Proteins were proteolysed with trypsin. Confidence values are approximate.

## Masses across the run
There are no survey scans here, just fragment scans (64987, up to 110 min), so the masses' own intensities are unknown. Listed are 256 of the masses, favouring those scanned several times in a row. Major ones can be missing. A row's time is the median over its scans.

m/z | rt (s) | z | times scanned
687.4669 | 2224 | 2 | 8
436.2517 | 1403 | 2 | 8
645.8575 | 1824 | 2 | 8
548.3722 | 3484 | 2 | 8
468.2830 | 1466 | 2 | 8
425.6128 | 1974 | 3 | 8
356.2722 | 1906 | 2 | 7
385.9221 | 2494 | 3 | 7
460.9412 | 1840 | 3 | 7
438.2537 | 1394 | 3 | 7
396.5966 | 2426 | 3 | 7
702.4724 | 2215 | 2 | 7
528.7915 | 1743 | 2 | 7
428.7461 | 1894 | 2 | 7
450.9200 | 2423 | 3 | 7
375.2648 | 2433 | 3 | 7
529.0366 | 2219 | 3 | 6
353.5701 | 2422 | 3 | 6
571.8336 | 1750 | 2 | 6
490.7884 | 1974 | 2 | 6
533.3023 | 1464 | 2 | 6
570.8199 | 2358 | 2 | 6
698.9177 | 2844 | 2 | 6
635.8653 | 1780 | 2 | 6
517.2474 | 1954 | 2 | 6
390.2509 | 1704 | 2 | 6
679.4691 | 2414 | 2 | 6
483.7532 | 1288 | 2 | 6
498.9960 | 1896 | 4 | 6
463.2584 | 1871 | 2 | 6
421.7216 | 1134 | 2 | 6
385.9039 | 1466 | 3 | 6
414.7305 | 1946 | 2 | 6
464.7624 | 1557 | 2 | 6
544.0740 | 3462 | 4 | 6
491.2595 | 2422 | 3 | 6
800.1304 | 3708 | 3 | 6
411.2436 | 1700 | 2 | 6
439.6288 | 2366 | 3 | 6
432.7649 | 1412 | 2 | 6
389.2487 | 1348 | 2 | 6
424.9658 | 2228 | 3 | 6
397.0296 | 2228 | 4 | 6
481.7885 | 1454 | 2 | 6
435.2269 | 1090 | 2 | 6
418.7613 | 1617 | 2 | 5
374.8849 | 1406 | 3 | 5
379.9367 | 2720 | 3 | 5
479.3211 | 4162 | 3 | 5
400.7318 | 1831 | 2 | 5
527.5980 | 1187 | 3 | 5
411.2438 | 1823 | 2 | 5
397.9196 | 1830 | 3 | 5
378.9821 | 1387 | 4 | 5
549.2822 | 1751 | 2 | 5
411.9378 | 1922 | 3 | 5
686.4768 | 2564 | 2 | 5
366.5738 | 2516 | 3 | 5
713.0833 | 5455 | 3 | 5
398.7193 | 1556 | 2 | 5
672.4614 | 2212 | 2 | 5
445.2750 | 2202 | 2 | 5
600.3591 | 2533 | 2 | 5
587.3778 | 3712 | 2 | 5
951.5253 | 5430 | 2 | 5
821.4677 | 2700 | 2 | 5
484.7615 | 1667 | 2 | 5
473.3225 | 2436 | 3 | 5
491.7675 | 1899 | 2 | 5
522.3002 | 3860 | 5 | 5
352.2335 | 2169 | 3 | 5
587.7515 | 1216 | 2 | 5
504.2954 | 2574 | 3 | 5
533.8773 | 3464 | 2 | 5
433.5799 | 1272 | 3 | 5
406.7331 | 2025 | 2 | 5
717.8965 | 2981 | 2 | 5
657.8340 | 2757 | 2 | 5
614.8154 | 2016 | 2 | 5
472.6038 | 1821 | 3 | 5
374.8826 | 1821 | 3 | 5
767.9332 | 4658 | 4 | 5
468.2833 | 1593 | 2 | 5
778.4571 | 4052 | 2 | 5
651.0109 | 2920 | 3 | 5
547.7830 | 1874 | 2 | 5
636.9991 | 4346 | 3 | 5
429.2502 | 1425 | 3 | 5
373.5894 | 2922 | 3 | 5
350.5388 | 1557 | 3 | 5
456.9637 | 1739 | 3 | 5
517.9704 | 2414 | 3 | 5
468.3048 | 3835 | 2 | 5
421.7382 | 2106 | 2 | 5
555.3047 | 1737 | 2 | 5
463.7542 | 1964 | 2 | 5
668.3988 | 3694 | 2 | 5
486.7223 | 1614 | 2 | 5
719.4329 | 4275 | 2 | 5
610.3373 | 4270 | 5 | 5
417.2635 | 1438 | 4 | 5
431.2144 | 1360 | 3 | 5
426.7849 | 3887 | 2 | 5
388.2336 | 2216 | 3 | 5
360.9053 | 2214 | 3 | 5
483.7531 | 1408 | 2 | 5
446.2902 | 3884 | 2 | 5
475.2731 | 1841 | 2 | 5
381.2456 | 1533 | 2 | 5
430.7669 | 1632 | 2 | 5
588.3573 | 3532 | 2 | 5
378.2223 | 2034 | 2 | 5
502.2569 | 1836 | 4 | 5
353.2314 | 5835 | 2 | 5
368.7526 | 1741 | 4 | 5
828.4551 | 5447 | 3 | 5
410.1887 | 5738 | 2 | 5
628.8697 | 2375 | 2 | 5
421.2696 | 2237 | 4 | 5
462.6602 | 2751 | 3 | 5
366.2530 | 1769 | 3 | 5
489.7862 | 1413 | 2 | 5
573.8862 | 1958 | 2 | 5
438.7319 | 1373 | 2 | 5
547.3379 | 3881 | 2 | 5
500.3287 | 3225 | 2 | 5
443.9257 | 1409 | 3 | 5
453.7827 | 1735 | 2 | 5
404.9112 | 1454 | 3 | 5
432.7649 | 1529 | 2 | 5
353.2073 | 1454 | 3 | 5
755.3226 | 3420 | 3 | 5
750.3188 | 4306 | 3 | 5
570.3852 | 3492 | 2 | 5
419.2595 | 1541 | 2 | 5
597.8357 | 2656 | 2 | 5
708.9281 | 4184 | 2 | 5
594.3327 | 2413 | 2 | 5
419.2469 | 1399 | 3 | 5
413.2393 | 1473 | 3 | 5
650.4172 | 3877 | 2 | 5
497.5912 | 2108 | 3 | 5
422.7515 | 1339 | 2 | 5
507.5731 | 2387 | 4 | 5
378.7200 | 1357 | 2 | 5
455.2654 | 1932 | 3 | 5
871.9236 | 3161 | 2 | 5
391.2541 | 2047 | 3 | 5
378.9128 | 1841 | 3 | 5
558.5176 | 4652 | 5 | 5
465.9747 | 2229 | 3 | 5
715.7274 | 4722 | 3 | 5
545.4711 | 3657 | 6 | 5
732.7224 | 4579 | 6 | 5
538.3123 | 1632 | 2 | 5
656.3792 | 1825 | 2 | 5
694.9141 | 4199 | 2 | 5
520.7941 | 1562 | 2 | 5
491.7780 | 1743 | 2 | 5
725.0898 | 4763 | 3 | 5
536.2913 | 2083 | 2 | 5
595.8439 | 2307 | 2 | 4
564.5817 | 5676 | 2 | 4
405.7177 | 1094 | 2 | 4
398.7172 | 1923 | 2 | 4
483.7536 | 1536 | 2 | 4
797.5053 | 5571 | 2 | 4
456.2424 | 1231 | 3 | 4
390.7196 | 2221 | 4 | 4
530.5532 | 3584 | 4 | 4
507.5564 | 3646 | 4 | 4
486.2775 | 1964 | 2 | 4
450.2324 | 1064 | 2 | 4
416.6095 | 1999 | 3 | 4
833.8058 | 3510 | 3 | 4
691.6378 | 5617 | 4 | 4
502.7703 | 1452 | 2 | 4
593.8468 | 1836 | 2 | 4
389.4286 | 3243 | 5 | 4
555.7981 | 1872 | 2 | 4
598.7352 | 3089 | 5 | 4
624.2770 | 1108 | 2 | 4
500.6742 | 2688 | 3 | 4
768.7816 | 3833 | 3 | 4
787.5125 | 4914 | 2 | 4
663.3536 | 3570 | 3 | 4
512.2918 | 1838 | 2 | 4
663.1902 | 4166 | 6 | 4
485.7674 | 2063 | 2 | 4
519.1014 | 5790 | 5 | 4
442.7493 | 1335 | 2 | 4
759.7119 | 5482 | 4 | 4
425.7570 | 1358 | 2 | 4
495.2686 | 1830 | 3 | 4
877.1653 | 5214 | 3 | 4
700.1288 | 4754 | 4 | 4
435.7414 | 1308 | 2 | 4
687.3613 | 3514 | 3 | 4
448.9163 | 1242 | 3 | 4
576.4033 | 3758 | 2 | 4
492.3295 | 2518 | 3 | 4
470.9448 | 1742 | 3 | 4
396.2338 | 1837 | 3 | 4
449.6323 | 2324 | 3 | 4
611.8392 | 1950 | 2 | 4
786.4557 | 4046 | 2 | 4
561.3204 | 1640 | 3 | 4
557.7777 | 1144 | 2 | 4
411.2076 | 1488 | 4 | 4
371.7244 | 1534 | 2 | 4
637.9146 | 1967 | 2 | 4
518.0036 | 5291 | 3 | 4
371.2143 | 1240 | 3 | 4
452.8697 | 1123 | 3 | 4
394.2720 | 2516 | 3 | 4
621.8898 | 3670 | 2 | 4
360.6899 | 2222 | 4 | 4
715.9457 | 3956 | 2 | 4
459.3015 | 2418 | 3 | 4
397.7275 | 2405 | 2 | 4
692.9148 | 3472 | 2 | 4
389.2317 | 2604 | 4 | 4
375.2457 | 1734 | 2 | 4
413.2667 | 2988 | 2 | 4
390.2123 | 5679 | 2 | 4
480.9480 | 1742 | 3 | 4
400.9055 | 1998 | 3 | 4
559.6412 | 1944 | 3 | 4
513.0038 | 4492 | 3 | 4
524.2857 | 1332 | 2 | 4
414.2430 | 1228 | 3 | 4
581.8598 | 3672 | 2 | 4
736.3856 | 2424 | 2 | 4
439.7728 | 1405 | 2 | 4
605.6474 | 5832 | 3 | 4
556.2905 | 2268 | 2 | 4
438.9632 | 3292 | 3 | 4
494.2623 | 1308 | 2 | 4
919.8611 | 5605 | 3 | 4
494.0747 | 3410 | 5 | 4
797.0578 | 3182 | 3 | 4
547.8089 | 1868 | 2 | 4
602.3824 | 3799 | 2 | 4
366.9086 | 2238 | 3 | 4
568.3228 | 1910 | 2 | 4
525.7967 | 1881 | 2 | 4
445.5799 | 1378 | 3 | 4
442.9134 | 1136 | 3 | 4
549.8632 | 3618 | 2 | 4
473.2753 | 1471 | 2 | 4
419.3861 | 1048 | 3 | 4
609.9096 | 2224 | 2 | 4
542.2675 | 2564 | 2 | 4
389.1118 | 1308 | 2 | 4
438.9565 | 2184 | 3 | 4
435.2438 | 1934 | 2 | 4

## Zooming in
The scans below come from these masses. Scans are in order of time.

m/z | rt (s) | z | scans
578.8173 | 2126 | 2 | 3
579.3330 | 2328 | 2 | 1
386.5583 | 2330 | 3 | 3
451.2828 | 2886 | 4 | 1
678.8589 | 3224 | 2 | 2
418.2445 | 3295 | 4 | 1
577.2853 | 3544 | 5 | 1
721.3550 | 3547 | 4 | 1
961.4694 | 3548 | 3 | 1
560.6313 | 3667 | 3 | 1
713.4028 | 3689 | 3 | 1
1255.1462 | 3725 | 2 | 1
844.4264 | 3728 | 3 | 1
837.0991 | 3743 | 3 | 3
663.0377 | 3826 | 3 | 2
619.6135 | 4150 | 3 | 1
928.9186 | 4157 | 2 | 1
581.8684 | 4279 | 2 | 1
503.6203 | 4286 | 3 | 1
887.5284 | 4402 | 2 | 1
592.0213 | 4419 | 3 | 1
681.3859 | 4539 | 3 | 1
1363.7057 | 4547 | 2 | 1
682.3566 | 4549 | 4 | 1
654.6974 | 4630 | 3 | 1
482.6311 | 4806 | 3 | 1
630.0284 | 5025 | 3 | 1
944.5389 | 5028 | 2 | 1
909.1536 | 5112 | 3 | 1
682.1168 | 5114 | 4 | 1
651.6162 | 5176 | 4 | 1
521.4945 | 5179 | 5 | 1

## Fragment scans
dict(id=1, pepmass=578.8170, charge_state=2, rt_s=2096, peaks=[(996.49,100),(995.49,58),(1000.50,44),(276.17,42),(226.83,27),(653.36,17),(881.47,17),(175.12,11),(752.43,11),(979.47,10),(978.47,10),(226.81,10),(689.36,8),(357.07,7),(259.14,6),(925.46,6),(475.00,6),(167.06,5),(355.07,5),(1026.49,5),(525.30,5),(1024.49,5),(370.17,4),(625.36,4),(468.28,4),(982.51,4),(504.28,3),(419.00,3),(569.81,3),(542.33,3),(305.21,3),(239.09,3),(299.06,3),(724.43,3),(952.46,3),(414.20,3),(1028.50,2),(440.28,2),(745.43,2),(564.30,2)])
Top candidate: (tmtpro)-YGQVETR, 99%
Fragment assignments:
| m/z | ion |
|---|---|
| 175.12 | y1 |
| 276.17 | y2 |
| 504.28 | y4 |
| 689.36 | y6 |
| 468.28 | b1 |
| 525.30 | b2 |
| 653.36 | b3 |
| 752.43 | b4 |
| 881.47 | b5 |
| 259.14 | y2-NH3 |
| 440.28 | a1 |
| 625.36 | a3 |
| 724.43 | a4 |
| 569.81 | precursor-H2O 2+ |
| 414.20 | internal GQVE |
| 305.21 | intact tag |

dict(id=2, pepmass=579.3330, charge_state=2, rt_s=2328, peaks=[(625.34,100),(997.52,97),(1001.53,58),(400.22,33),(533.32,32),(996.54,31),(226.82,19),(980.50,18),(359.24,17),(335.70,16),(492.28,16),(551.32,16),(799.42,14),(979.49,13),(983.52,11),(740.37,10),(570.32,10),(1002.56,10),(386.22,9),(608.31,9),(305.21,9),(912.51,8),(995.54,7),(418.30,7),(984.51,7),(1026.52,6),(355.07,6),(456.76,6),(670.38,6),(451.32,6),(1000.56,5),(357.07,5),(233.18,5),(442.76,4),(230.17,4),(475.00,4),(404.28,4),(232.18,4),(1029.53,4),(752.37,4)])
Top candidate: (tmtpro)-LDHEIAR, 99%
Fragment assignments:
| m/z | ion |
|---|---|
| 359.24 | y3 |
| 625.34 | y5 |
| 740.37 | y6 |
| 418.30 | b1 |
| 533.32 | b2 |
| 670.38 | b3 |
| 799.42 | b4 |
| 400.22 | b4 2+ |
| 912.51 | b5 |
| 456.76 | b5 2+ |
| 492.28 | b6 2+ |
| 608.31 | y5-NH3 |
| 570.32 | precursor-H2O 2+ |
| 305.21 | intact tag |

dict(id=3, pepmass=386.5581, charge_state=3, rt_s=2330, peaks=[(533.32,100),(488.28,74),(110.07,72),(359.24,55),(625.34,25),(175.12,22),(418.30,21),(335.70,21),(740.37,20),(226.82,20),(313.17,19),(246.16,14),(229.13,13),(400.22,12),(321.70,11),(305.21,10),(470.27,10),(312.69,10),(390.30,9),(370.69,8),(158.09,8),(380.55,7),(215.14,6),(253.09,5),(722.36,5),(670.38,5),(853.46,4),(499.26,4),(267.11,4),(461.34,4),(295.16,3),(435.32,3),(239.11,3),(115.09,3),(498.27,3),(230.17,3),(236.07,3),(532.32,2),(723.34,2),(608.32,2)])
The same neutral mass as scan 2, in a different charge state and at about the same time. Recurring here: that scan's b1, b2, b3, b4 2+, y3, y5 and y6.
Top candidate: (tmtpro)-LDHEIAR, 99%
Fragment assignments:
| m/z | ion |
|---|---|
| 175.12 | y1 |
| 246.16 | y2 |
| 359.24 | y3 |
| 488.28 | y4 |
| 625.34 | y5 |
| 313.17 | y5 2+ |
| 740.37 | y6 |
| 370.69 | y6 2+ |
| 418.30 | b1 |
| 533.32 | b2 |
| 670.38 | b3 |
| 335.70 | b3 2+ |
| 400.22 | b4 2+ |
| 158.09 | y1-NH3 |
| 229.13 | y2-NH3 |
| 470.27 | y4-H2O |
| 608.32 | y5-NH3 |
| 722.36 | y6-H2O |
| 723.34 | y6-NH3 |
| 390.30 | a1 |
| 380.55 | precursor-H2O 3+ |
| 239.11 | internal HE-CO |
| 253.09 | internal DH |
| 267.11 | internal HE |
| 110.07 | imm(H) |
| 305.21 | intact tag |

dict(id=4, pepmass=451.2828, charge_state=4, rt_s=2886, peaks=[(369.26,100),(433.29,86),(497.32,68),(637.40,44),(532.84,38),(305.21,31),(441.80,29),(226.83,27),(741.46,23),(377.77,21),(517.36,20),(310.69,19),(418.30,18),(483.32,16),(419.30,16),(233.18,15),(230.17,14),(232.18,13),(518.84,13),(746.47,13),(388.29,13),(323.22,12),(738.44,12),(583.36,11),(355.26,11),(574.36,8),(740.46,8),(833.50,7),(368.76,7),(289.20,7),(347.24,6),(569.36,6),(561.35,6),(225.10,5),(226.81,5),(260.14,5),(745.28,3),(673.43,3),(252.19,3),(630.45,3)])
Top candidate: (tmtpro)-K(tmtpro)QQATWK(tmtpro), 98%
Fragment assignments:
| m/z | ion |
|---|---|
| 637.40 | y2 |
| 738.44 | y3 |
| 369.26 | b1 2+ |
| 433.29 | b2 2+ |
| 497.32 | b3 2+ |
| 532.84 | b4 2+ |
| 583.36 | b5 2+ |
| 310.69 | y2-NH3 2+ |
| 574.36 | b5-H2O 2+ |
| 305.21 | intact tag |

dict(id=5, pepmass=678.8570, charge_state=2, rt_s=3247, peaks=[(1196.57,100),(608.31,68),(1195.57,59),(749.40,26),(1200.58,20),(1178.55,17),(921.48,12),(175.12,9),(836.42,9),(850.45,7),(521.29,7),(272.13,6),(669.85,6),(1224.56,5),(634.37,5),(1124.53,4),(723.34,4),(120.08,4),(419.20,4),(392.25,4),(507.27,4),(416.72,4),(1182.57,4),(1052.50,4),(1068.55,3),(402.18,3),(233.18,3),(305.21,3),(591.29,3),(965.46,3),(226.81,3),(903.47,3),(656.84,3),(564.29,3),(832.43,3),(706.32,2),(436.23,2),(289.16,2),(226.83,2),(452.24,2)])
Top candidate: (tmtpro)-SELDTAFNR, 99%
Fragment assignments:
| m/z | ion |
|---|---|
| 175.12 | y1 |
| 289.16 | y2 |
| 436.23 | y3 |
| 507.27 | y4 |
| 608.31 | y5 |
| 723.34 | y6 |
| 836.42 | y7 |
| 965.46 | y8 |
| 392.25 | b1 |
| 521.29 | b2 |
| 634.37 | b3 |
| 749.40 | b4 |
| 850.45 | b5 |
| 921.48 | b6 |
| 1068.55 | b7 |
| 272.13 | y2-NH3 |
| 419.20 | y3-NH3 |
| 591.29 | y5-NH3 |
| 706.32 | y6-NH3 |
| 832.43 | b5-H2O |
| 903.47 | b6-H2O |
| 669.85 | precursor-H2O 2+ |
| 120.08 | imm(F) |
| 305.21 | intact tag |

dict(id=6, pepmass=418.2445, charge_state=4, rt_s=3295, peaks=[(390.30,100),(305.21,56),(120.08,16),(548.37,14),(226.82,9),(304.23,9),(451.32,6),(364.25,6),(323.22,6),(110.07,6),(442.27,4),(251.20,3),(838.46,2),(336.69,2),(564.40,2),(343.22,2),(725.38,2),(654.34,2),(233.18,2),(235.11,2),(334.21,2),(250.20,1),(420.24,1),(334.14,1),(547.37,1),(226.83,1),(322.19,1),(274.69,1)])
Top candidate: (tmtpro)-FSDFALHPK(tmtpro), 98%
Fragment assignments:
| m/z | ion |
|---|---|
| 451.32 | y1 |
| 548.37 | y2 |
| 274.69 | y2 2+ |
| 343.22 | y3 2+ |
| 654.34 | b3 |
| 110.07 | imm(H) |
| 120.08 | imm(F) |
| 305.21 | intact tag |

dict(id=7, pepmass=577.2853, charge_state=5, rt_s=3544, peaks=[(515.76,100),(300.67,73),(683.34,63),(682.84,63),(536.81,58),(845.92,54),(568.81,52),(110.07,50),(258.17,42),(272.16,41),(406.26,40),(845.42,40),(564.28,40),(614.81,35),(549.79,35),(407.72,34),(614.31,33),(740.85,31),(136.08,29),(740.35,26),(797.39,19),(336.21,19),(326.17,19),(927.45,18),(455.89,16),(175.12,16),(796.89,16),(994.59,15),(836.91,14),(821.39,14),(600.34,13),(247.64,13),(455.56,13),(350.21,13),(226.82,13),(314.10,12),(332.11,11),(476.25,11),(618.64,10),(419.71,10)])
Top candidate: (tmtpro)-THGVDTDYPLDHEFITGGEYRR, 99%
Fragment assignments:
| m/z | ion |
|---|---|
| 175.12 | y1 |
| 247.64 | y3 2+ |
| 419.71 | y7 2+ |
| 476.25 | y8 2+ |
| 549.79 | y9 2+ |
| 614.31 | y10 2+ |
| 682.84 | y11 2+ |
| 455.56 | y11 3+ |
| 740.35 | y12 2+ |
| 796.89 | y13 2+ |
| 845.42 | y14 2+ |
| 406.26 | b1 |
| 272.16 | b2 2+ |
| 600.34 | b3 |
| 300.67 | b3 2+ |
| 350.21 | b4 2+ |
| 407.72 | b5 2+ |
| 515.76 | b7 2+ |
| 821.39 | y7-NH3 |
| 836.91 | y14-NH3 2+ |
| 314.10 | internal DTD-H2O |
| 326.17 | internal PLD |
| 332.11 | internal DTD |
| 110.07 | imm(H) |
| 136.08 | imm(Y) |
| 455.89 | y11 3+ isotope |
| 614.81 | y10 2+ isotope |
| 683.34 | y11 2+ isotope |
| 740.85 | y12 2+ isotope |
| 797.39 | y13 2+ isotope |
| 845.92 | y14 2+ isotope |

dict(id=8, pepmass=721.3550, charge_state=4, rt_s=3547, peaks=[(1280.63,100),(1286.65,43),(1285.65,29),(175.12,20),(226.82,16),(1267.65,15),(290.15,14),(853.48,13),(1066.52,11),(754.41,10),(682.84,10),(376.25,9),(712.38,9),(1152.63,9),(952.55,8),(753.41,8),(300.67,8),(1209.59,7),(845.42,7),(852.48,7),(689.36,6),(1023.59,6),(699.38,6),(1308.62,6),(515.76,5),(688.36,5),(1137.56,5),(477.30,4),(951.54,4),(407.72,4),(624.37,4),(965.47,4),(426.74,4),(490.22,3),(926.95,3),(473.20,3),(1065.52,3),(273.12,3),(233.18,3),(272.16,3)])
Same neutral mass as scan 7, in a different charge state and at about the same time. Shared peaks include that scan's b2 2+, b3 2+, b5 2+, b7 2+, y1, y11 2+ and y14 2+.
Top candidate: (tmtpro)-THGVDTDYPLDHEFITGGEYRR, 90%
Fragment assignments:
| m/z | ion |
|---|---|
| 175.12 | y1 |
| 682.84 | y11 2+ |
| 845.42 | y14 2+ |
| 926.95 | y15 2+ |
| 272.16 | b2 2+ |
| 300.67 | b3 2+ |
| 407.72 | b5 2+ |
| 515.76 | b7 2+ |
| 1209.59 | y10-H2O |
Likely interfering peptide: (tmtpro)-ATFEVVAEDR [z=2] - y2 290.15, b2 477.30, y4 490.22, b3 624.37, y6 688.36, b4 753.41, b5 852.48, b6 951.54, y9 1065.52

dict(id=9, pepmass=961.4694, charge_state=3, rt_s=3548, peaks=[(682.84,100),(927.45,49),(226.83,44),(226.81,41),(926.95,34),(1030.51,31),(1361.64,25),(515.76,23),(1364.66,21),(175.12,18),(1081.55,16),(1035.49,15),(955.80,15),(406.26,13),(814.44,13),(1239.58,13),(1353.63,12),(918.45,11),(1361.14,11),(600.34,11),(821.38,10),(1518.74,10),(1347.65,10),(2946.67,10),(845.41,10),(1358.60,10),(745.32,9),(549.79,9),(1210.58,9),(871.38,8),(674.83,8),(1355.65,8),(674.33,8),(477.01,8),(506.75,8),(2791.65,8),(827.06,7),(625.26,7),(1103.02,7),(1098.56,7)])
Same neutral mass as scan 7, in a different charge state and at about the same time. Shared peaks include scan 7's b1, b3, b7 2+, y1, y9 2+, y11 2+ and y14 2+.
Top candidate: (tmtpro)-THGVDTDYPLDHEFITGGEYRR, 90%
Fragment assignments:
| m/z | ion |
|---|---|
| 175.12 | y1 |
| 1098.56 | y9 |
| 549.79 | y9 2+ |
| 1364.66 | y11 |
| 682.84 | y11 2+ |
| 845.41 | y14 2+ |
| 926.95 | y15 2+ |
| 406.26 | b1 |
| 600.34 | b3 |
| 814.44 | b5 |
| 1030.51 | b7 |
| 515.76 | b7 2+ |
| 1518.74 | b11 |
| 821.38 | y7-NH3 |
| 1081.55 | y9-NH3 |
| 1210.58 | y10-NH3 |
| 1347.65 | y11-NH3 |
| 674.33 | y11-NH3 2+ |
| 918.45 | y15-NH3 2+ |
| 506.75 | b7-H2O 2+ |
| 955.80 | precursor-NH3 3+ |
| 674.83 | y11-NH3 2+ isotope |
| 927.45 | y15 2+ isotope |

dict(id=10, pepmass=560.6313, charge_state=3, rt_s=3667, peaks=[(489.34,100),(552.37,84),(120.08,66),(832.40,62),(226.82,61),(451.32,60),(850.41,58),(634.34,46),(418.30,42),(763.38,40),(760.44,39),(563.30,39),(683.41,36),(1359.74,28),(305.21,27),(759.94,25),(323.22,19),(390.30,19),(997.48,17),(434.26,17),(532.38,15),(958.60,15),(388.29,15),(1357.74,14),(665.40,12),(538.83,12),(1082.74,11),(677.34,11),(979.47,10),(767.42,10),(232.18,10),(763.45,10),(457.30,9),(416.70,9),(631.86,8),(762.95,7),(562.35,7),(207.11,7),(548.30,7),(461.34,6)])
Top candidate: (tmtpro)-EEAESFMTK(tmtpro), 99%
Fragment assignments:
| m/z | ion |
|---|---|
| 451.32 | y1 |
| 552.37 | y2 |
| 683.41 | y3 |
| 434.26 | b1 |
| 563.30 | b2 |
| 634.34 | b3 |
| 763.38 | b4 |
| 850.41 | b5 |
| 997.48 | b6 |
| 665.40 | y3-H2O |
| 832.40 | b5-H2O |
| 979.47 | b6-H2O |
| 120.08 | imm(F) |
| 305.21 | intact tag |

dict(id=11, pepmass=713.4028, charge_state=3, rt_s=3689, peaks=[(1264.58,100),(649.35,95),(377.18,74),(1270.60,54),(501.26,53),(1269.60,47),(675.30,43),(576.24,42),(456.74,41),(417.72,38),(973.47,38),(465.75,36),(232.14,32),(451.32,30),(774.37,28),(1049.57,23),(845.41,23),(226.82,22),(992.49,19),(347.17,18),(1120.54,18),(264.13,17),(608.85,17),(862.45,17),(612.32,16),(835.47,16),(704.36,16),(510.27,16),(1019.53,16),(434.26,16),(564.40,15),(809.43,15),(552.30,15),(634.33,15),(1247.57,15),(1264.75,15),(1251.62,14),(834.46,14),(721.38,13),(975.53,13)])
Top candidate: (tmtpro)-REEDGIVLIDQDK(tmtpro), 90%
Fragment assignments:
| m/z | ion |
|---|---|
| 451.32 | y1 |
| 809.43 | y4 |
| 417.72 | b4 2+ |
| 552.30 | b7 2+ |
| 608.85 | b8 2+ |

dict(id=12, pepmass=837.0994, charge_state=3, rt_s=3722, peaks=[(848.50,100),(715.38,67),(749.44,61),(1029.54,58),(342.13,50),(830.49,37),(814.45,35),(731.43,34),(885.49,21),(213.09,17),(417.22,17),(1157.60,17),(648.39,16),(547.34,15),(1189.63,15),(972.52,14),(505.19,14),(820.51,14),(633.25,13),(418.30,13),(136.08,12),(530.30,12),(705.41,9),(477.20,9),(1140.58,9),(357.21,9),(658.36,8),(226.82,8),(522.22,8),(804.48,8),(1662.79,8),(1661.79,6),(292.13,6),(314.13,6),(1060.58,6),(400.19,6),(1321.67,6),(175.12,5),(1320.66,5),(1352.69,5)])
Top candidate: (tmtpro)-LETTVPDEYQGSAVGQINQR, 99%
Fragment assignments:
| m/z | ion |
|---|---|
| 175.12 | y1 |
| 417.22 | y3 |
| 530.30 | y4 |
| 658.36 | y5 |
| 715.38 | y6 |
| 814.45 | y7 |
| 885.49 | y8 |
| 972.52 | y9 |
| 1029.54 | y10 |
| 1157.60 | y11 |
| 1320.66 | y12 |
| 1661.79 | y15 |
| 418.30 | b1 |
| 547.34 | b2 |
| 648.39 | b3 |
| 749.44 | b4 |
| 848.50 | b5 |
| 1060.58 | b7 |
| 1189.63 | b8 |
| 1352.69 | b9 |
| 400.19 | y3-NH3 |
| 1140.58 | y11-NH3 |
| 731.43 | b4-H2O |
| 830.49 | b5-H2O |
| 820.51 | a5 |
| 213.09 | internal PD |
| 292.13 | internal YQ |
| 342.13 | internal PDE |
| 505.19 | internal PDEY |
| 633.25 | internal PDEYQ |
| 136.08 | imm(Y) |
| 1321.67 | y12 isotope |
| 1662.79 | y15 isotope |

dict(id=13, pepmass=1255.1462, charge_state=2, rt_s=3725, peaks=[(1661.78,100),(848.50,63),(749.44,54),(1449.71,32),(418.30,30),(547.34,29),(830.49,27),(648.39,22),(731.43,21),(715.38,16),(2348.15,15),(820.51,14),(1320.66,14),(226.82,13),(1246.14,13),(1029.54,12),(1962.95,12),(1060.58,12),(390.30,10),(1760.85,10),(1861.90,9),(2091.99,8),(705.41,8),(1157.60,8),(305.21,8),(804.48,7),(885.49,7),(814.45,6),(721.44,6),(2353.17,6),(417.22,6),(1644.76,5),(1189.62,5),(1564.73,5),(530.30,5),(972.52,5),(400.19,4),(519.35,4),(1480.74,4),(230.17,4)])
The same neutral mass as scan 12, in a different charge state and at about the same time. The peaks in common include scan 12's y6, y7, y8, y9, y10, y11, y12 and y15.
Top candidate: (tmtpro)-LETTVPDEYQGSAVGQINQR, 99%
Fragment assignments:
| m/z | ion |
|---|---|
| 417.22 | y3 |
| 530.30 | y4 |
| 715.38 | y6 |
| 814.45 | y7 |
| 885.49 | y8 |
| 972.52 | y9 |
| 1029.54 | y10 |
| 1157.60 | y11 |
| 1320.66 | y12 |
| 1449.71 | y13 |
| 1564.73 | y14 |
| 1661.78 | y15 |
| 1760.85 | y16 |
| 1861.90 | y17 |
| 1962.95 | y18 |
| 2091.99 | y19 |
| 418.30 | b1 |
| 547.34 | b2 |
| 648.39 | b3 |
| 749.44 | b4 |
| 848.50 | b5 |
| 1060.58 | b7 |
| 1189.62 | b8 |
| 1480.74 | b10 |
| 400.19 | y3-NH3 |
| 1644.76 | y15-NH3 |
| 731.43 | b4-H2O |
| 830.49 | b5-H2O |
| 390.30 | a1 |
| 519.35 | a2 |
| 721.44 | a4 |
| 820.51 | a5 |
| 1246.14 | precursor-H2O 2+ |
| 305.21 | intact tag |

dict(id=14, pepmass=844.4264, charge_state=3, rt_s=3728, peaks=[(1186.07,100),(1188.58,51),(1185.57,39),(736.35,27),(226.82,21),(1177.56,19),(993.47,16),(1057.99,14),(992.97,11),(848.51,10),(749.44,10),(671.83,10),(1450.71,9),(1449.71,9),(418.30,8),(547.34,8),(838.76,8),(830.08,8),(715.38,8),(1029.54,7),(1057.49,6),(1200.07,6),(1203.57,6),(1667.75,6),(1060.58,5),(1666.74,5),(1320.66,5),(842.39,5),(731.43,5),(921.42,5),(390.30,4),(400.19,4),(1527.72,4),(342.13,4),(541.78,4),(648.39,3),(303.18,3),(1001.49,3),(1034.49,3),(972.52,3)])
Relative to scan 13, the neutral mass is about 21.98 Da heavier. The peaks in common include scan 13's b3, b4, b5, b7, y6, y9, y10 and y12.
Top candidate: (tmtpro)-LETTVPDEYQGSAVGQINQR + a sodium ion in place of a proton (+21.982 Da) (site open), 90%
Fragment assignments:
| m/z | ion |
|---|---|
| 303.18 | y2 |
| 715.38 | y6 |
| 972.52 | y9 |
| 1029.54 | y10 |
| 1320.66 | y12 |
| 736.35 | y13 2+ |
| 842.39 | y15 2+ |
| 992.97 | y18 2+ |
| 1057.49 | y19 2+ |
| 418.30 | b1 |
| 547.34 | b2 |
| 648.39 | b3 |
| 749.44 | b4 |
| 848.51 | b5 |
| 1060.58 | b7 |
| 400.19 | y3-NH3 |
| 1666.74 | y15-NH3 |
| 731.43 | b4-H2O |
| 390.30 | a1 |
| 838.76 | precursor-NH3 3+ |
| 993.47 | y18 2+ isotope |
| 1057.99 | y19 2+ isotope |
| 1667.75 | y15-NH3 isotope |

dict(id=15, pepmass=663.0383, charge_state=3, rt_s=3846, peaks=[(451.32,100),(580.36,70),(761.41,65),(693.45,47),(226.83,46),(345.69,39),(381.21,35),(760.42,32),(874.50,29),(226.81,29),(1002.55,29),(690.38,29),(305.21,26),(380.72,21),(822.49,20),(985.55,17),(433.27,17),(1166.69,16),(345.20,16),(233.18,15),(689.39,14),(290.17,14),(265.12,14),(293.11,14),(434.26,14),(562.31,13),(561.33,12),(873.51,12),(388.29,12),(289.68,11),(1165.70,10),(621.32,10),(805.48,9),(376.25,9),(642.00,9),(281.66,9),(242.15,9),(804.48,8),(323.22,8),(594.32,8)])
Top candidate: (tmtpro)-Q(deam)QQALQYELEK(tmtpro), 50%; else (tmtpro)-QQ(deam)QALQYELEK(tmtpro), 35%; else (tmtpro)-QQQ(deam)ALQYELEK(tmtpro), 10%
Fragment assignments (first sequence):
| m/z | ion |
|---|---|
| 451.32 | y1 |
| 580.36 | y2 |
| 693.45 | y3 |
| 822.49 | y4 |
| 985.55 | y5 |
| 434.26 | b1 |
| 562.31 | b2 |
| 690.38 | b3 |
| 761.41 | b4 |
| 874.50 | b5 |
| 1002.55 | b6 |
| 804.48 | y4-H2O |
| 242.15 | internal LQ |
| 265.12 | internal YE-CO |
| 293.11 | internal YE |
| 305.21 | intact tag |

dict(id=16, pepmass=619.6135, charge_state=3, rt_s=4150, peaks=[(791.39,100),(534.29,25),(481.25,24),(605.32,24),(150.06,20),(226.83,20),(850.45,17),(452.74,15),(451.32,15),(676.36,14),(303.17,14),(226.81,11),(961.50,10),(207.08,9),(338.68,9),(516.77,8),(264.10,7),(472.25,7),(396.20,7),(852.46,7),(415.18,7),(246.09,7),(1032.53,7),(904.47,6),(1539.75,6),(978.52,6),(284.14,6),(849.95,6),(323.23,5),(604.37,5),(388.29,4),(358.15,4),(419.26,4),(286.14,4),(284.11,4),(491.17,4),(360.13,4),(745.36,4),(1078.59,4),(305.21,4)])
Top candidate: (tmtpro)-NDAADLGAAGGMGGMGGM, 99%
Fragment assignments:
| m/z | ion |
|---|---|
| 150.06 | y1 |
| 207.08 | y2 |
| 264.10 | y3 |
| 419.26 | b1 |
| 534.29 | b2 |
| 605.32 | b3 |
| 676.36 | b4 |
| 791.39 | b5 |
| 904.47 | b6 |
| 961.50 | b7 |
| 1032.53 | b8 |
| 246.09 | y3-H2O |
| 286.14 | internal DLG |
| 305.21 | intact tag |

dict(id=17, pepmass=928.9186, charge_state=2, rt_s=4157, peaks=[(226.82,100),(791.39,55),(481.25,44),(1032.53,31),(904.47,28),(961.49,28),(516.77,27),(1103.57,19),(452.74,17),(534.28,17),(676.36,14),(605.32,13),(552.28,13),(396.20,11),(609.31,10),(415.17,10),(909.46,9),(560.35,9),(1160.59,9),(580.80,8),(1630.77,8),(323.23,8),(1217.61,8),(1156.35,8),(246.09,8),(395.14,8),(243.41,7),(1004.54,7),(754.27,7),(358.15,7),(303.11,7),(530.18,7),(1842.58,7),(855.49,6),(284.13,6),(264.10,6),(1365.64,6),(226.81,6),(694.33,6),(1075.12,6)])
Same neutral mass as scan 16, in a different charge state and at about the same time. Recurring here: scan 16's b2, b3, b4, b5, b6, b7, b8 and y3.
Top candidate: (tmtpro)-NDAADLGAAGGMGGMGGM, 99%
Fragment assignments:
| m/z | ion |
|---|---|
| 264.10 | y3 |
| 395.14 | y4 |
| 754.27 | y9 |
| 534.28 | b2 |
| 605.32 | b3 |
| 676.36 | b4 |
| 791.39 | b5 |
| 904.47 | b6 |
| 961.49 | b7 |
| 1032.53 | b8 |
| 1103.57 | b9 |
| 1160.59 | b10 |
| 1217.61 | b11 |
| 246.09 | y3-H2O |
| 1004.54 | a8 |
| 303.11 | internal GGMG |

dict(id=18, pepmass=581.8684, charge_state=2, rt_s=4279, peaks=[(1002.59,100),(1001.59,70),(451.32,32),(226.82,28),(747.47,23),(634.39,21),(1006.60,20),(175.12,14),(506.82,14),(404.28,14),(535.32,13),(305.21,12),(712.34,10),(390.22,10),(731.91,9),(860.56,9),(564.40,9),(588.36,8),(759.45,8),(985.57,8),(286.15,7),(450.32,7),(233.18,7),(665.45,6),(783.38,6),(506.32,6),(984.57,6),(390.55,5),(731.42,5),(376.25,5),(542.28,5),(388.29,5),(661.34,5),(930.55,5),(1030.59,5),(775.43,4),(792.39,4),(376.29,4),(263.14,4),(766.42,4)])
Top candidate: (tmtpro)-VMVLIQR, 99%
Fragment assignments:
| m/z | ion |
|---|---|
| 175.12 | y1 |
| 759.45 | y6 |
| 404.28 | b1 |
| 535.32 | b2 |
| 634.39 | b3 |
| 747.47 | b4 |
| 860.56 | b5 |
| 286.15 | y2-NH3 |
| 376.29 | a1 |
| 305.21 | intact tag |

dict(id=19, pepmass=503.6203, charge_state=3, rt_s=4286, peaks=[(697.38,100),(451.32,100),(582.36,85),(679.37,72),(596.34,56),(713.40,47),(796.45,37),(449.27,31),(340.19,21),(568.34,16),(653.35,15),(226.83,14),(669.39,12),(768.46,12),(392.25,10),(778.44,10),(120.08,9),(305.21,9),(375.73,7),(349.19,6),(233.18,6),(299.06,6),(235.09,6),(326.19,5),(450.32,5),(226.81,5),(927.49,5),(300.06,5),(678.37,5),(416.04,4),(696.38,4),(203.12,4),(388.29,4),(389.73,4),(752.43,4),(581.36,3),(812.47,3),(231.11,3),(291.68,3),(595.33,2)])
Top candidate: (tmtpro)-SGFTVMMK(tmtpro), 99%
Fragment assignments:
| m/z | ion |
|---|---|
| 451.32 | y1 |
| 582.36 | y2 |
| 291.68 | y2 2+ |
| 713.40 | y3 |
| 812.47 | y4 |
| 392.25 | b1 |
| 449.27 | b2 |
| 596.34 | b3 |
| 697.38 | b4 |
| 796.45 | b5 |
| 927.49 | b6 |
| 679.37 | b4-H2O |
| 778.44 | b5-H2O |
| 568.34 | a3 |
| 669.39 | a4 |
| 768.46 | a5 |
| 203.12 | internal VM-CO |
| 231.11 | internal VM |
| 120.08 | imm(F) |
| 305.21 | intact tag |

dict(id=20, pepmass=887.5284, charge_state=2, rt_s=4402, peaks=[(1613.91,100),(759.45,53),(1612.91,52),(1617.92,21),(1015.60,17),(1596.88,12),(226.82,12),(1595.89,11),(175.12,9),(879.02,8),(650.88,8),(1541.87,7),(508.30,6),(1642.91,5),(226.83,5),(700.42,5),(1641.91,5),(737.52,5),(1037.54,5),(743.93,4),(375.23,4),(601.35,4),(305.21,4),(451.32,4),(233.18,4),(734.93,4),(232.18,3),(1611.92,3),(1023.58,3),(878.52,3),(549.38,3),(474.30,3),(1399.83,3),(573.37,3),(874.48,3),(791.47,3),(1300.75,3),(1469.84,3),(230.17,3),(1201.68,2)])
Top candidate: (tmtpro)-K(tmtpro)YDWVVSLR, 99%
Fragment assignments:
| m/z | ion |
|---|---|
| 175.12 | y1 |
| 375.23 | y3 |
| 474.30 | y4 |
| 573.37 | y5 |
| 759.45 | y6 |
| 874.48 | y7 |
| 1037.54 | y8 |
| 737.52 | b1 |
| 1015.60 | b3 |
| 1201.68 | b4 |
| 601.35 | b4 2+ |
| 1300.75 | b5 |
| 650.88 | b5 2+ |
| 700.42 | b6 2+ |
| 743.93 | b7 2+ |
| 1469.84 | b7-NH3 |
| 734.93 | b7-H2O 2+ |
| 791.47 | b8-H2O 2+ |
| 878.52 | precursor-H2O 2+ |
| 879.02 | precursor-NH3 2+ |
| 305.21 | intact tag |

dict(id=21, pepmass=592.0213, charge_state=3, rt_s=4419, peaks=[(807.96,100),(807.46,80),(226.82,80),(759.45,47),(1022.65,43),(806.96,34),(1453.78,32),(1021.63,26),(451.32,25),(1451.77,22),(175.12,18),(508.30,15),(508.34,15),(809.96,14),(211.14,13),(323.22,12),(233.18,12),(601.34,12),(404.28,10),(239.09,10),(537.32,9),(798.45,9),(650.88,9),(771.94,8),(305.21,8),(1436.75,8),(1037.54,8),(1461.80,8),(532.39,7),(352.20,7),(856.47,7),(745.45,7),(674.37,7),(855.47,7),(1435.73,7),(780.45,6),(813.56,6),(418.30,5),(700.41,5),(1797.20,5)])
Same neutral mass as scan 20, in a different charge state and at about the same time. Shared peaks include that scan's b4 2+, b5 2+, b6 2+, y1, y6 and y8.
Top candidate: (tmtpro)-K(tmtpro)YDWVVSLR, 99%
Fragment assignments:
| m/z | ion |
|---|---|
| 175.12 | y1 |
| 759.45 | y6 |
| 1037.54 | y8 |
| 508.30 | b3 2+ |
| 601.34 | b4 2+ |
| 650.88 | b5 2+ |
| 700.41 | b6 2+ |
| 856.47 | y7-H2O |
| 305.21 | intact tag |

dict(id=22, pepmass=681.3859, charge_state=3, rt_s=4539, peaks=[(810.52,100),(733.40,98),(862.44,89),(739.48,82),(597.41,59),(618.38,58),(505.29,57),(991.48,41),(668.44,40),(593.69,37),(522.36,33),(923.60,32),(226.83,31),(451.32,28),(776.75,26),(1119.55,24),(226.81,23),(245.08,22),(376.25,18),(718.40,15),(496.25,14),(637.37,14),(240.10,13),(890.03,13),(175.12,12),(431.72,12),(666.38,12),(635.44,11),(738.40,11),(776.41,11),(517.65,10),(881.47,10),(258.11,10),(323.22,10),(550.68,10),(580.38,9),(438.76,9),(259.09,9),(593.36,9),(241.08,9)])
Top candidate: (tmtpro)-AEIDEEQLAAAPVIIR, 99%
Fragment assignments:
| m/z | ion |
|---|---|
| 175.12 | y1 |
| 597.41 | y5 |
| 668.44 | y6 |
| 739.48 | y7 |
| 810.52 | y8 |
| 923.60 | y9 |
| 376.25 | b1 |
| 505.29 | b2 |
| 618.38 | b3 |
| 733.40 | b4 |
| 862.44 | b5 |
| 991.48 | b6 |
| 1119.55 | b7 |
| 580.38 | y5-NH3 |
| 240.10 | internal EQ-H2O |
| 241.08 | internal EE-H2O |
| 245.08 | internal DE |
| 258.11 | internal EQ |
| 259.09 | internal EE |

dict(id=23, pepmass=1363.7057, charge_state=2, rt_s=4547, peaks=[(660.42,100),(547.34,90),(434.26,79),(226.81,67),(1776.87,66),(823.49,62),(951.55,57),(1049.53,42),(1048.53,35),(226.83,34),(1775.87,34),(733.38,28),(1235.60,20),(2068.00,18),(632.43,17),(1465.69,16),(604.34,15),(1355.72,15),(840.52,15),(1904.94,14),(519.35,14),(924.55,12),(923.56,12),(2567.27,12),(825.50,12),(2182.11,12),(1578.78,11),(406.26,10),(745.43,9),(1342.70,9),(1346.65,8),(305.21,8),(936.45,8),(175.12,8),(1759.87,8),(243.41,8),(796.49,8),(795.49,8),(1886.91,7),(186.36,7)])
Top candidate: (tmtpro)-ELIYQPTLTEADLSDEQTVTR, 90%
Fragment assignments:
| m/z | ion |
|---|---|
| 175.12 | y1 |
| 604.34 | y5 |
| 733.38 | y6 |
| 1048.53 | y9 |
| 1775.87 | y16 |
| 434.26 | b1 |
| 547.34 | b2 |
| 660.42 | b3 |
| 823.49 | b4 |
| 951.55 | b5 |
| 406.26 | a1 |
| 519.35 | a2 |
| 632.43 | a3 |
| 923.56 | a5 |
| 305.21 | intact tag |
| 924.55 | a5 isotope |
| 1049.53 | y9 isotope |
| 1776.87 | y16 isotope |

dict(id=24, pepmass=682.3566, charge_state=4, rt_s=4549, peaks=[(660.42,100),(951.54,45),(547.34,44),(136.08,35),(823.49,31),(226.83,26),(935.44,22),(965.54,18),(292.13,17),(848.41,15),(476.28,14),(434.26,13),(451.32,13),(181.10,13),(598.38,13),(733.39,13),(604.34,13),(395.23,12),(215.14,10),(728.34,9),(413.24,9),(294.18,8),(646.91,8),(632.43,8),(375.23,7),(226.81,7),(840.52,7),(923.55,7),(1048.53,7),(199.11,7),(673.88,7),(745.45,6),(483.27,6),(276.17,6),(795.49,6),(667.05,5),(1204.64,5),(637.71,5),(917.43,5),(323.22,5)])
The same neutral mass as scan 23, at another charge and at about the same time. The peaks in common include that scan's b1, b2, b3, b4, b5, y5, y6 and y9.
Top candidate: (tmtpro)-ELIYQPTLTEADLSDEQTVTR, 99%
Fragment assignments:
| m/z | ion |
|---|---|
| 276.17 | y2 |
| 375.23 | y3 |
| 476.28 | y4 |
| 604.34 | y5 |
| 733.39 | y6 |
| 848.41 | y7 |
| 935.44 | y8 |
| 1048.53 | y9 |
| 434.26 | b1 |
| 547.34 | b2 |
| 660.42 | b3 |
| 823.49 | b4 |
| 951.54 | b5 |
| 917.43 | y8-H2O |
| 632.43 | a3 |
| 795.49 | a4 |
| 923.55 | a5 |
| 181.10 | internal PT-H2O |
| 199.11 | internal PT |
| 215.14 | internal TL |
| 292.13 | internal YQ |
| 413.24 | internal PTLT |
| 136.08 | imm(Y) |

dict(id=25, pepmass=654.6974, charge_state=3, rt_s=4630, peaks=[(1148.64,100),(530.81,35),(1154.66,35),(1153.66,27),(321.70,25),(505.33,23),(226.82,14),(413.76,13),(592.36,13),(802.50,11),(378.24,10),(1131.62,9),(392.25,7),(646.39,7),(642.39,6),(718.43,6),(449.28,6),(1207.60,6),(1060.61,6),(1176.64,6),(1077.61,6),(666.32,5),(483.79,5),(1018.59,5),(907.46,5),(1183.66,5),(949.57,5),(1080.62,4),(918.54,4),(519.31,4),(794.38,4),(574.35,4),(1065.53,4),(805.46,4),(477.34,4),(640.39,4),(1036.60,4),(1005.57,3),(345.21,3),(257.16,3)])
Top candidate: (tmtpro)-SIHLAASALQSAFADR, 99%
Fragment assignments:
| m/z | ion |
|---|---|
| 666.32 | y6 |
| 794.38 | y7 |
| 907.46 | y8 |
| 1065.53 | y10 |
| 1207.60 | y12 |
| 392.25 | b1 |
| 505.33 | b2 |
| 642.39 | b3 |
| 321.70 | b3 2+ |
| 378.24 | b4 2+ |
| 413.76 | b5 2+ |
| 449.28 | b6 2+ |
| 483.79 | b7-H2O 2+ |
| 519.31 | b8-H2O 2+ |
| 477.34 | a2 |
Likely interfering peptide: (tmtpro)-SLSPLFSVR [z=2] - b3 592.36, y6 718.43, b5 802.50, y7 805.46, y8 918.54, b6 949.57, b7 1036.60

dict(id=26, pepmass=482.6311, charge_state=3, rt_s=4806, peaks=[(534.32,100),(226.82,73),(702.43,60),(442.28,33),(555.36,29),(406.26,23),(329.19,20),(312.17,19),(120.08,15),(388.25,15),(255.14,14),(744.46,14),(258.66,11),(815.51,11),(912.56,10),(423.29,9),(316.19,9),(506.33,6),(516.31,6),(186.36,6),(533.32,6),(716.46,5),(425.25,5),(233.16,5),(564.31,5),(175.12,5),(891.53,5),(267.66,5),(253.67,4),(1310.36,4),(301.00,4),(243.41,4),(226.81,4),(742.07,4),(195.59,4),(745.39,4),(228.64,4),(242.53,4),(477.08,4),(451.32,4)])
Top candidate: (tmtpro)-TQPLFLIGPR, 99%
Fragment assignments:
| m/z | ion |
|---|---|
| 175.12 | y1 |
| 329.19 | y3 |
| 442.28 | y4 |
| 555.36 | y5 |
| 702.43 | y6 |
| 815.51 | y7 |
| 912.56 | y8 |
| 406.26 | b1 |
| 534.32 | b2 |
| 744.46 | b4 |
| 891.53 | b5 |
| 255.14 | y2-NH3 |
| 312.17 | y3-NH3 |
| 425.25 | y4-NH3 |
| 516.31 | b2-H2O |
| 506.33 | a2 |
| 716.46 | a4 |
| 120.08 | imm(F) |

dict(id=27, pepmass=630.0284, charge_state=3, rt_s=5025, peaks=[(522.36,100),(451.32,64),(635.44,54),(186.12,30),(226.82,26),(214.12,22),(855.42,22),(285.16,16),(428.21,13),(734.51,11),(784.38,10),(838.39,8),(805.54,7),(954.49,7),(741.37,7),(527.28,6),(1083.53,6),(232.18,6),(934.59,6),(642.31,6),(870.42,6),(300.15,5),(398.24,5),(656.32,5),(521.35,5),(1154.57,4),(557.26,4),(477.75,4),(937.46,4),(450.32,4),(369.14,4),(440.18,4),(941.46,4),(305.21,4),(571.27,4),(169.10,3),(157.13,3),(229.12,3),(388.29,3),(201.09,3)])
Top candidate: NVALEEQAVEAVLAK(tmtpro), 99%
Fragment assignments:
| m/z | ion |
|---|---|
| 451.32 | y1 |
| 522.36 | y2 |
| 635.44 | y3 |
| 734.51 | y4 |
| 805.54 | y5 |
| 934.59 | y6 |
| 214.12 | b2 |
| 285.16 | b3 |
| 398.24 | b4 |
| 527.28 | b5 |
| 656.32 | b6 |
| 784.38 | b7 |
| 855.42 | b8 |
| 954.49 | b9 |
| 1083.53 | b10 |
| 1154.57 | b11 |
| 838.39 | b8-NH3 |
| 937.46 | b9-NH3 |
| 186.12 | a2 |
| 201.09 | internal EA |
| 229.12 | internal VE |
| 300.15 | internal AVE |
| 428.21 | internal EQAV |
| 305.21 | intact tag |

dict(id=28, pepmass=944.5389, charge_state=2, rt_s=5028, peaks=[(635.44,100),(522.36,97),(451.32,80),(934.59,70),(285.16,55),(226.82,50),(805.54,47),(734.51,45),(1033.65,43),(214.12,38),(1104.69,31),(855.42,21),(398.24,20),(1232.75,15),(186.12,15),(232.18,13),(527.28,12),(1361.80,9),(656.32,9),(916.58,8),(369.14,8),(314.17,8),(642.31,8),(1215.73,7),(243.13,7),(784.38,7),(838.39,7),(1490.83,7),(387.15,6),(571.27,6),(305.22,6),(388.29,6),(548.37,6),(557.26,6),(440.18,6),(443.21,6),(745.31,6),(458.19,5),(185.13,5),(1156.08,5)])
The same neutral mass as scan 27, in a different charge state and at about the same time. The peaks in common include scan 27's b7, b8, y1, y2, y3, y4, y5 and y6.
Top candidate: NVALEEQAVEAVLAK(tmtpro), 99%
Fragment assignments:
| m/z | ion |
|---|---|
| 451.32 | y1 |
| 522.36 | y2 |
| 635.44 | y3 |
| 734.51 | y4 |
| 805.54 | y5 |
| 934.59 | y6 |
| 1033.65 | y7 |
| 1104.69 | y8 |
| 1232.75 | y9 |
| 1361.80 | y10 |
| 1490.83 | y11 |
| 214.12 | b2 |
| 285.16 | b3 |
| 398.24 | b4 |
| 527.28 | b5 |
| 656.32 | b6 |
| 784.38 | b7 |
| 855.42 | b8 |
| 916.58 | y6-H2O |
| 1215.73 | y9-NH3 |
| 838.39 | b8-NH3 |
| 186.12 | a2 |
| 185.13 | internal AL |
| 243.13 | internal LE |
| 314.17 | internal ALE |
| 369.14 | internal EEQ-H2O |
| 387.15 | internal EEQ |
| 443.21 | internal ALEE |
| 458.19 | internal EEQA |
| 305.22 | intact tag |

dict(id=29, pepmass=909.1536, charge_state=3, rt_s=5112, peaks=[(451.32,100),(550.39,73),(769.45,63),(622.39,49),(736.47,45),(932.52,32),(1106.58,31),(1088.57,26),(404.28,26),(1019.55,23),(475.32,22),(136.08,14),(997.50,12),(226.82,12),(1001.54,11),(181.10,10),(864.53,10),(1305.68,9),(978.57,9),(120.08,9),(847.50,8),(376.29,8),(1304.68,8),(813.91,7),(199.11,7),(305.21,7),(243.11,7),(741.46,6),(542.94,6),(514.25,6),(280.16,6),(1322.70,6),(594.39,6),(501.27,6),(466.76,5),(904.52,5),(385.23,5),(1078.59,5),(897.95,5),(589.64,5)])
Top candidate: (tmtpro)-VAFFYSSPTVTDQNQWVK(tmtpro), 99%
Fragment assignments:
| m/z | ion |
|---|---|
| 451.32 | y1 |
| 550.39 | y2 |
| 736.47 | y3 |
| 864.53 | y4 |
| 978.57 | y5 |
| 1322.70 | y8 |
| 404.28 | b1 |
| 475.32 | b2 |
| 622.39 | b3 |
| 769.45 | b4 |
| 932.52 | b5 |
| 1019.55 | b6 |
| 1106.58 | b7 |
| 1304.68 | b9 |
| 847.50 | y4-NH3 |
| 1305.68 | y8-NH3 |
| 1001.54 | b6-H2O |
| 1088.57 | b7-H2O |
| 376.29 | a1 |
| 594.39 | a3 |
| 741.46 | a4 |
| 904.52 | a5 |
| 1078.59 | a7 |
| 181.10 | internal PT-H2O |
| 199.11 | internal PT |
| 243.11 | internal QN |
| 514.25 | internal PTVTD |
| 120.08 | imm(F) |
| 136.08 | imm(Y) |
| 305.21 | intact tag |

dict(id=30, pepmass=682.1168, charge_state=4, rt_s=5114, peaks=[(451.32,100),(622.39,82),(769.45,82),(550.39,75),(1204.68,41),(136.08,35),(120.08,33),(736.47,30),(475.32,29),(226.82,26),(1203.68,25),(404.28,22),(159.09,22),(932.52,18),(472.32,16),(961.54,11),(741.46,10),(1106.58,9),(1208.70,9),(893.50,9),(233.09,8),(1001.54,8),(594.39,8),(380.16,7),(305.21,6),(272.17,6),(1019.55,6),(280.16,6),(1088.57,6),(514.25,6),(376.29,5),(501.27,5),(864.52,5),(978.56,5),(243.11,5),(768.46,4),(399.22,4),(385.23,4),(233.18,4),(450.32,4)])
Same neutral mass as scan 29, at another charge and at about the same time. The peaks in common include scan 29's b5, b6, b7, y1, y2, y3, y4 and y5.
Top candidate: (tmtpro)-VAFFYSSPTVTDQNQWVK(tmtpro), 99%
Fragment assignments:
| m/z | ion |
|---|---|
| 451.32 | y1 |
| 550.39 | y2 |
| 736.47 | y3 |
| 864.52 | y4 |
| 978.56 | y5 |
| 404.28 | b1 |
| 475.32 | b2 |
| 622.39 | b3 |
| 769.45 | b4 |
| 932.52 | b5 |
| 1019.55 | b6 |
| 1106.58 | b7 |
| 961.54 | y5-NH3 |
| 1001.54 | b6-H2O |
| 1088.57 | b7-H2O |
| 376.29 | a1 |
| 594.39 | a3 |
| 741.46 | a4 |
| 243.11 | internal QN |
| 399.22 | internal PTVT |
| 514.25 | internal PTVTD |
| 120.08 | imm(F) |
| 136.08 | imm(Y) |
| 159.09 | imm(W) |
| 305.21 | intact tag |

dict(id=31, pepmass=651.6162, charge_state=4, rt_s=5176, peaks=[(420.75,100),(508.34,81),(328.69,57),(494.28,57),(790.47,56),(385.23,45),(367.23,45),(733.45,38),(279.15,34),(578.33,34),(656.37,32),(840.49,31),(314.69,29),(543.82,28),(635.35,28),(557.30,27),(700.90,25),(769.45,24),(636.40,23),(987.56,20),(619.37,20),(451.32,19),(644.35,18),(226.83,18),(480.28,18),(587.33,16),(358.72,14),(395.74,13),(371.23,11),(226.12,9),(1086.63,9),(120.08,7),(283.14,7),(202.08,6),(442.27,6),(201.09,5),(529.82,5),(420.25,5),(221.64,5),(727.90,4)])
Top candidate: (tmtpro)-HDVIAFVSNLAENVGPQGK(tmtpro), 99%
Fragment assignments:
| m/z | ion |
|---|---|
| 451.32 | y1 |
| 508.34 | y2 |
| 636.40 | y3 |
| 733.45 | y4 |
| 367.23 | y4 2+ |
| 790.47 | y5 |
| 395.74 | y5 2+ |
| 442.27 | b1 |
| 221.64 | b1 2+ |
| 557.30 | b2 |
| 279.15 | b2 2+ |
| 656.37 | b3 |
| 328.69 | b3 2+ |
| 769.45 | b4 |
| 385.23 | b4 2+ |
| 840.49 | b5 |
| 420.75 | b5 2+ |
| 987.56 | b6 |
| 494.28 | b6 2+ |
| 1086.63 | b7 |
| 543.82 | b7 2+ |
| 587.33 | b8 2+ |
| 644.35 | b9 2+ |
| 700.90 | b10 2+ |
| 619.37 | y3-NH3 |
| 358.72 | y4-NH3 2+ |
| 578.33 | b8-H2O 2+ |
| 635.35 | b9-H2O 2+ |
| 727.90 | b11-NH3 2+ |
| 201.09 | internal AE |
| 202.08 | internal SN |
| 226.12 | internal PQ |
| 283.14 | internal GPQ |
| 120.08 | imm(F) |

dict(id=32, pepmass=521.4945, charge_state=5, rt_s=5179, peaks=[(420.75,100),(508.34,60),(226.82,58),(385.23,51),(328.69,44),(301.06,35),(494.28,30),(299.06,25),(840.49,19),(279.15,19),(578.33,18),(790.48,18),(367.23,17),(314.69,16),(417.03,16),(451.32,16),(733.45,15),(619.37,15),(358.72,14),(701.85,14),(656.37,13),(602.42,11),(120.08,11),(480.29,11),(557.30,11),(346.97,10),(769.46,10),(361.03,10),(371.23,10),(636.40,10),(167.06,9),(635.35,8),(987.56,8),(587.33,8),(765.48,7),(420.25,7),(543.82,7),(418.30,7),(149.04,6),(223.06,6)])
Same neutral mass as scan 31, at another charge and at about the same time. Recurring here: that scan's b7 2+, b8 2+, y1, y2, y3, y4, y4 2+ and y5.
Top candidate: (tmtpro)-HDVIAFVSNLAENVGPQGK(tmtpro), 99%
Fragment assignments:
| m/z | ion |
|---|---|
| 451.32 | y1 |
| 508.34 | y2 |
| 636.40 | y3 |
| 733.45 | y4 |
| 367.23 | y4 2+ |
| 790.48 | y5 |
| 557.30 | b2 |
| 279.15 | b2 2+ |
| 656.37 | b3 |
| 328.69 | b3 2+ |
| 769.46 | b4 |
| 385.23 | b4 2+ |
| 840.49 | b5 |
| 420.75 | b5 2+ |
| 987.56 | b6 |
| 494.28 | b6 2+ |
| 543.82 | b7 2+ |
| 587.33 | b8 2+ |
| 619.37 | y3-NH3 |
| 358.72 | y4-NH3 2+ |
| 578.33 | b8-H2O 2+ |
| 635.35 | b9-H2O 2+ |
| 120.08 | imm(F) |

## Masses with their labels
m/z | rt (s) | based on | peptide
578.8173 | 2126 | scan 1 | (tmtpro)-YGQVETR
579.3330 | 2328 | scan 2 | (tmtpro)-LDHEIAR
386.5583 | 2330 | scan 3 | (tmtpro)-LDHEIAR
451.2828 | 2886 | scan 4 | (tmtpro)-K(tmtpro)QQATWK(tmtpro)
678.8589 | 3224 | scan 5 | (tmtpro)-SELDTAFNR
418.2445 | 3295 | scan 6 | (tmtpro)-FSDFALHPK(tmtpro)
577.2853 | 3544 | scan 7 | (tmtpro)-THGVDTDYPLDHEFITGGEYRR
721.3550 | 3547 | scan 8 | (tmtpro)-THGVDTDYPLDHEFITGGEYRR
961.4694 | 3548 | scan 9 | (tmtpro)-THGVDTDYPLDHEFITGGEYRR
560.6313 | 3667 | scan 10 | (tmtpro)-EEAESFMTK(tmtpro)
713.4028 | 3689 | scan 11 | (tmtpro)-REEDGIVLIDQDK(tmtpro)
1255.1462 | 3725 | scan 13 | (tmtpro)-LETTVPDEYQGSAVGQINQR
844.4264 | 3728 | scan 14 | (tmtpro)-LETTVPDEYQGSAVGQINQR with a sodium ion in place of a proton (+21.982 Da); the site is not settled
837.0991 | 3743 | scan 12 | (tmtpro)-LETTVPDEYQGSAVGQINQR
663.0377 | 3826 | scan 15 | (tmtpro)-Q(deam)QQALQYELEK(tmtpro) (site uncertain)
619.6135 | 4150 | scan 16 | (tmtpro)-NDAADLGAAGGMGGMGGM
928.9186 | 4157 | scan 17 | (tmtpro)-NDAADLGAAGGMGGMGGM
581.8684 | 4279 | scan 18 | (tmtpro)-VMVLIQR
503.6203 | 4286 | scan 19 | (tmtpro)-SGFTVMMK(tmtpro)
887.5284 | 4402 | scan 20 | (tmtpro)-K(tmtpro)YDWVVSLR
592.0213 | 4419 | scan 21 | (tmtpro)-K(tmtpro)YDWVVSLR
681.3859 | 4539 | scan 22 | (tmtpro)-AEIDEEQLAAAPVIIR
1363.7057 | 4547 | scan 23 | (tmtpro)-ELIYQPTLTEADLSDEQTVTR
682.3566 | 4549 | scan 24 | (tmtpro)-ELIYQPTLTEADLSDEQTVTR
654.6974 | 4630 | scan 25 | (tmtpro)-SIHLAASALQSAFADR
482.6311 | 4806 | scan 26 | (tmtpro)-TQPLFLIGPR
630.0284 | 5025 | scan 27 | NVALEEQAVEAVLAK(tmtpro)
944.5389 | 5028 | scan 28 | NVALEEQAVEAVLAK(tmtpro)
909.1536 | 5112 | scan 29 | (tmtpro)-VAFFYSSPTVTDQNQWVK(tmtpro)
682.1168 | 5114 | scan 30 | (tmtpro)-VAFFYSSPTVTDQNQWVK(tmtpro)
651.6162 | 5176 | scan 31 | (tmtpro)-HDVIAFVSNLAENVGPQGK(tmtpro)
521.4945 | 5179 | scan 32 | (tmtpro)-HDVIAFVSNLAENVGPQGK(tmtpro)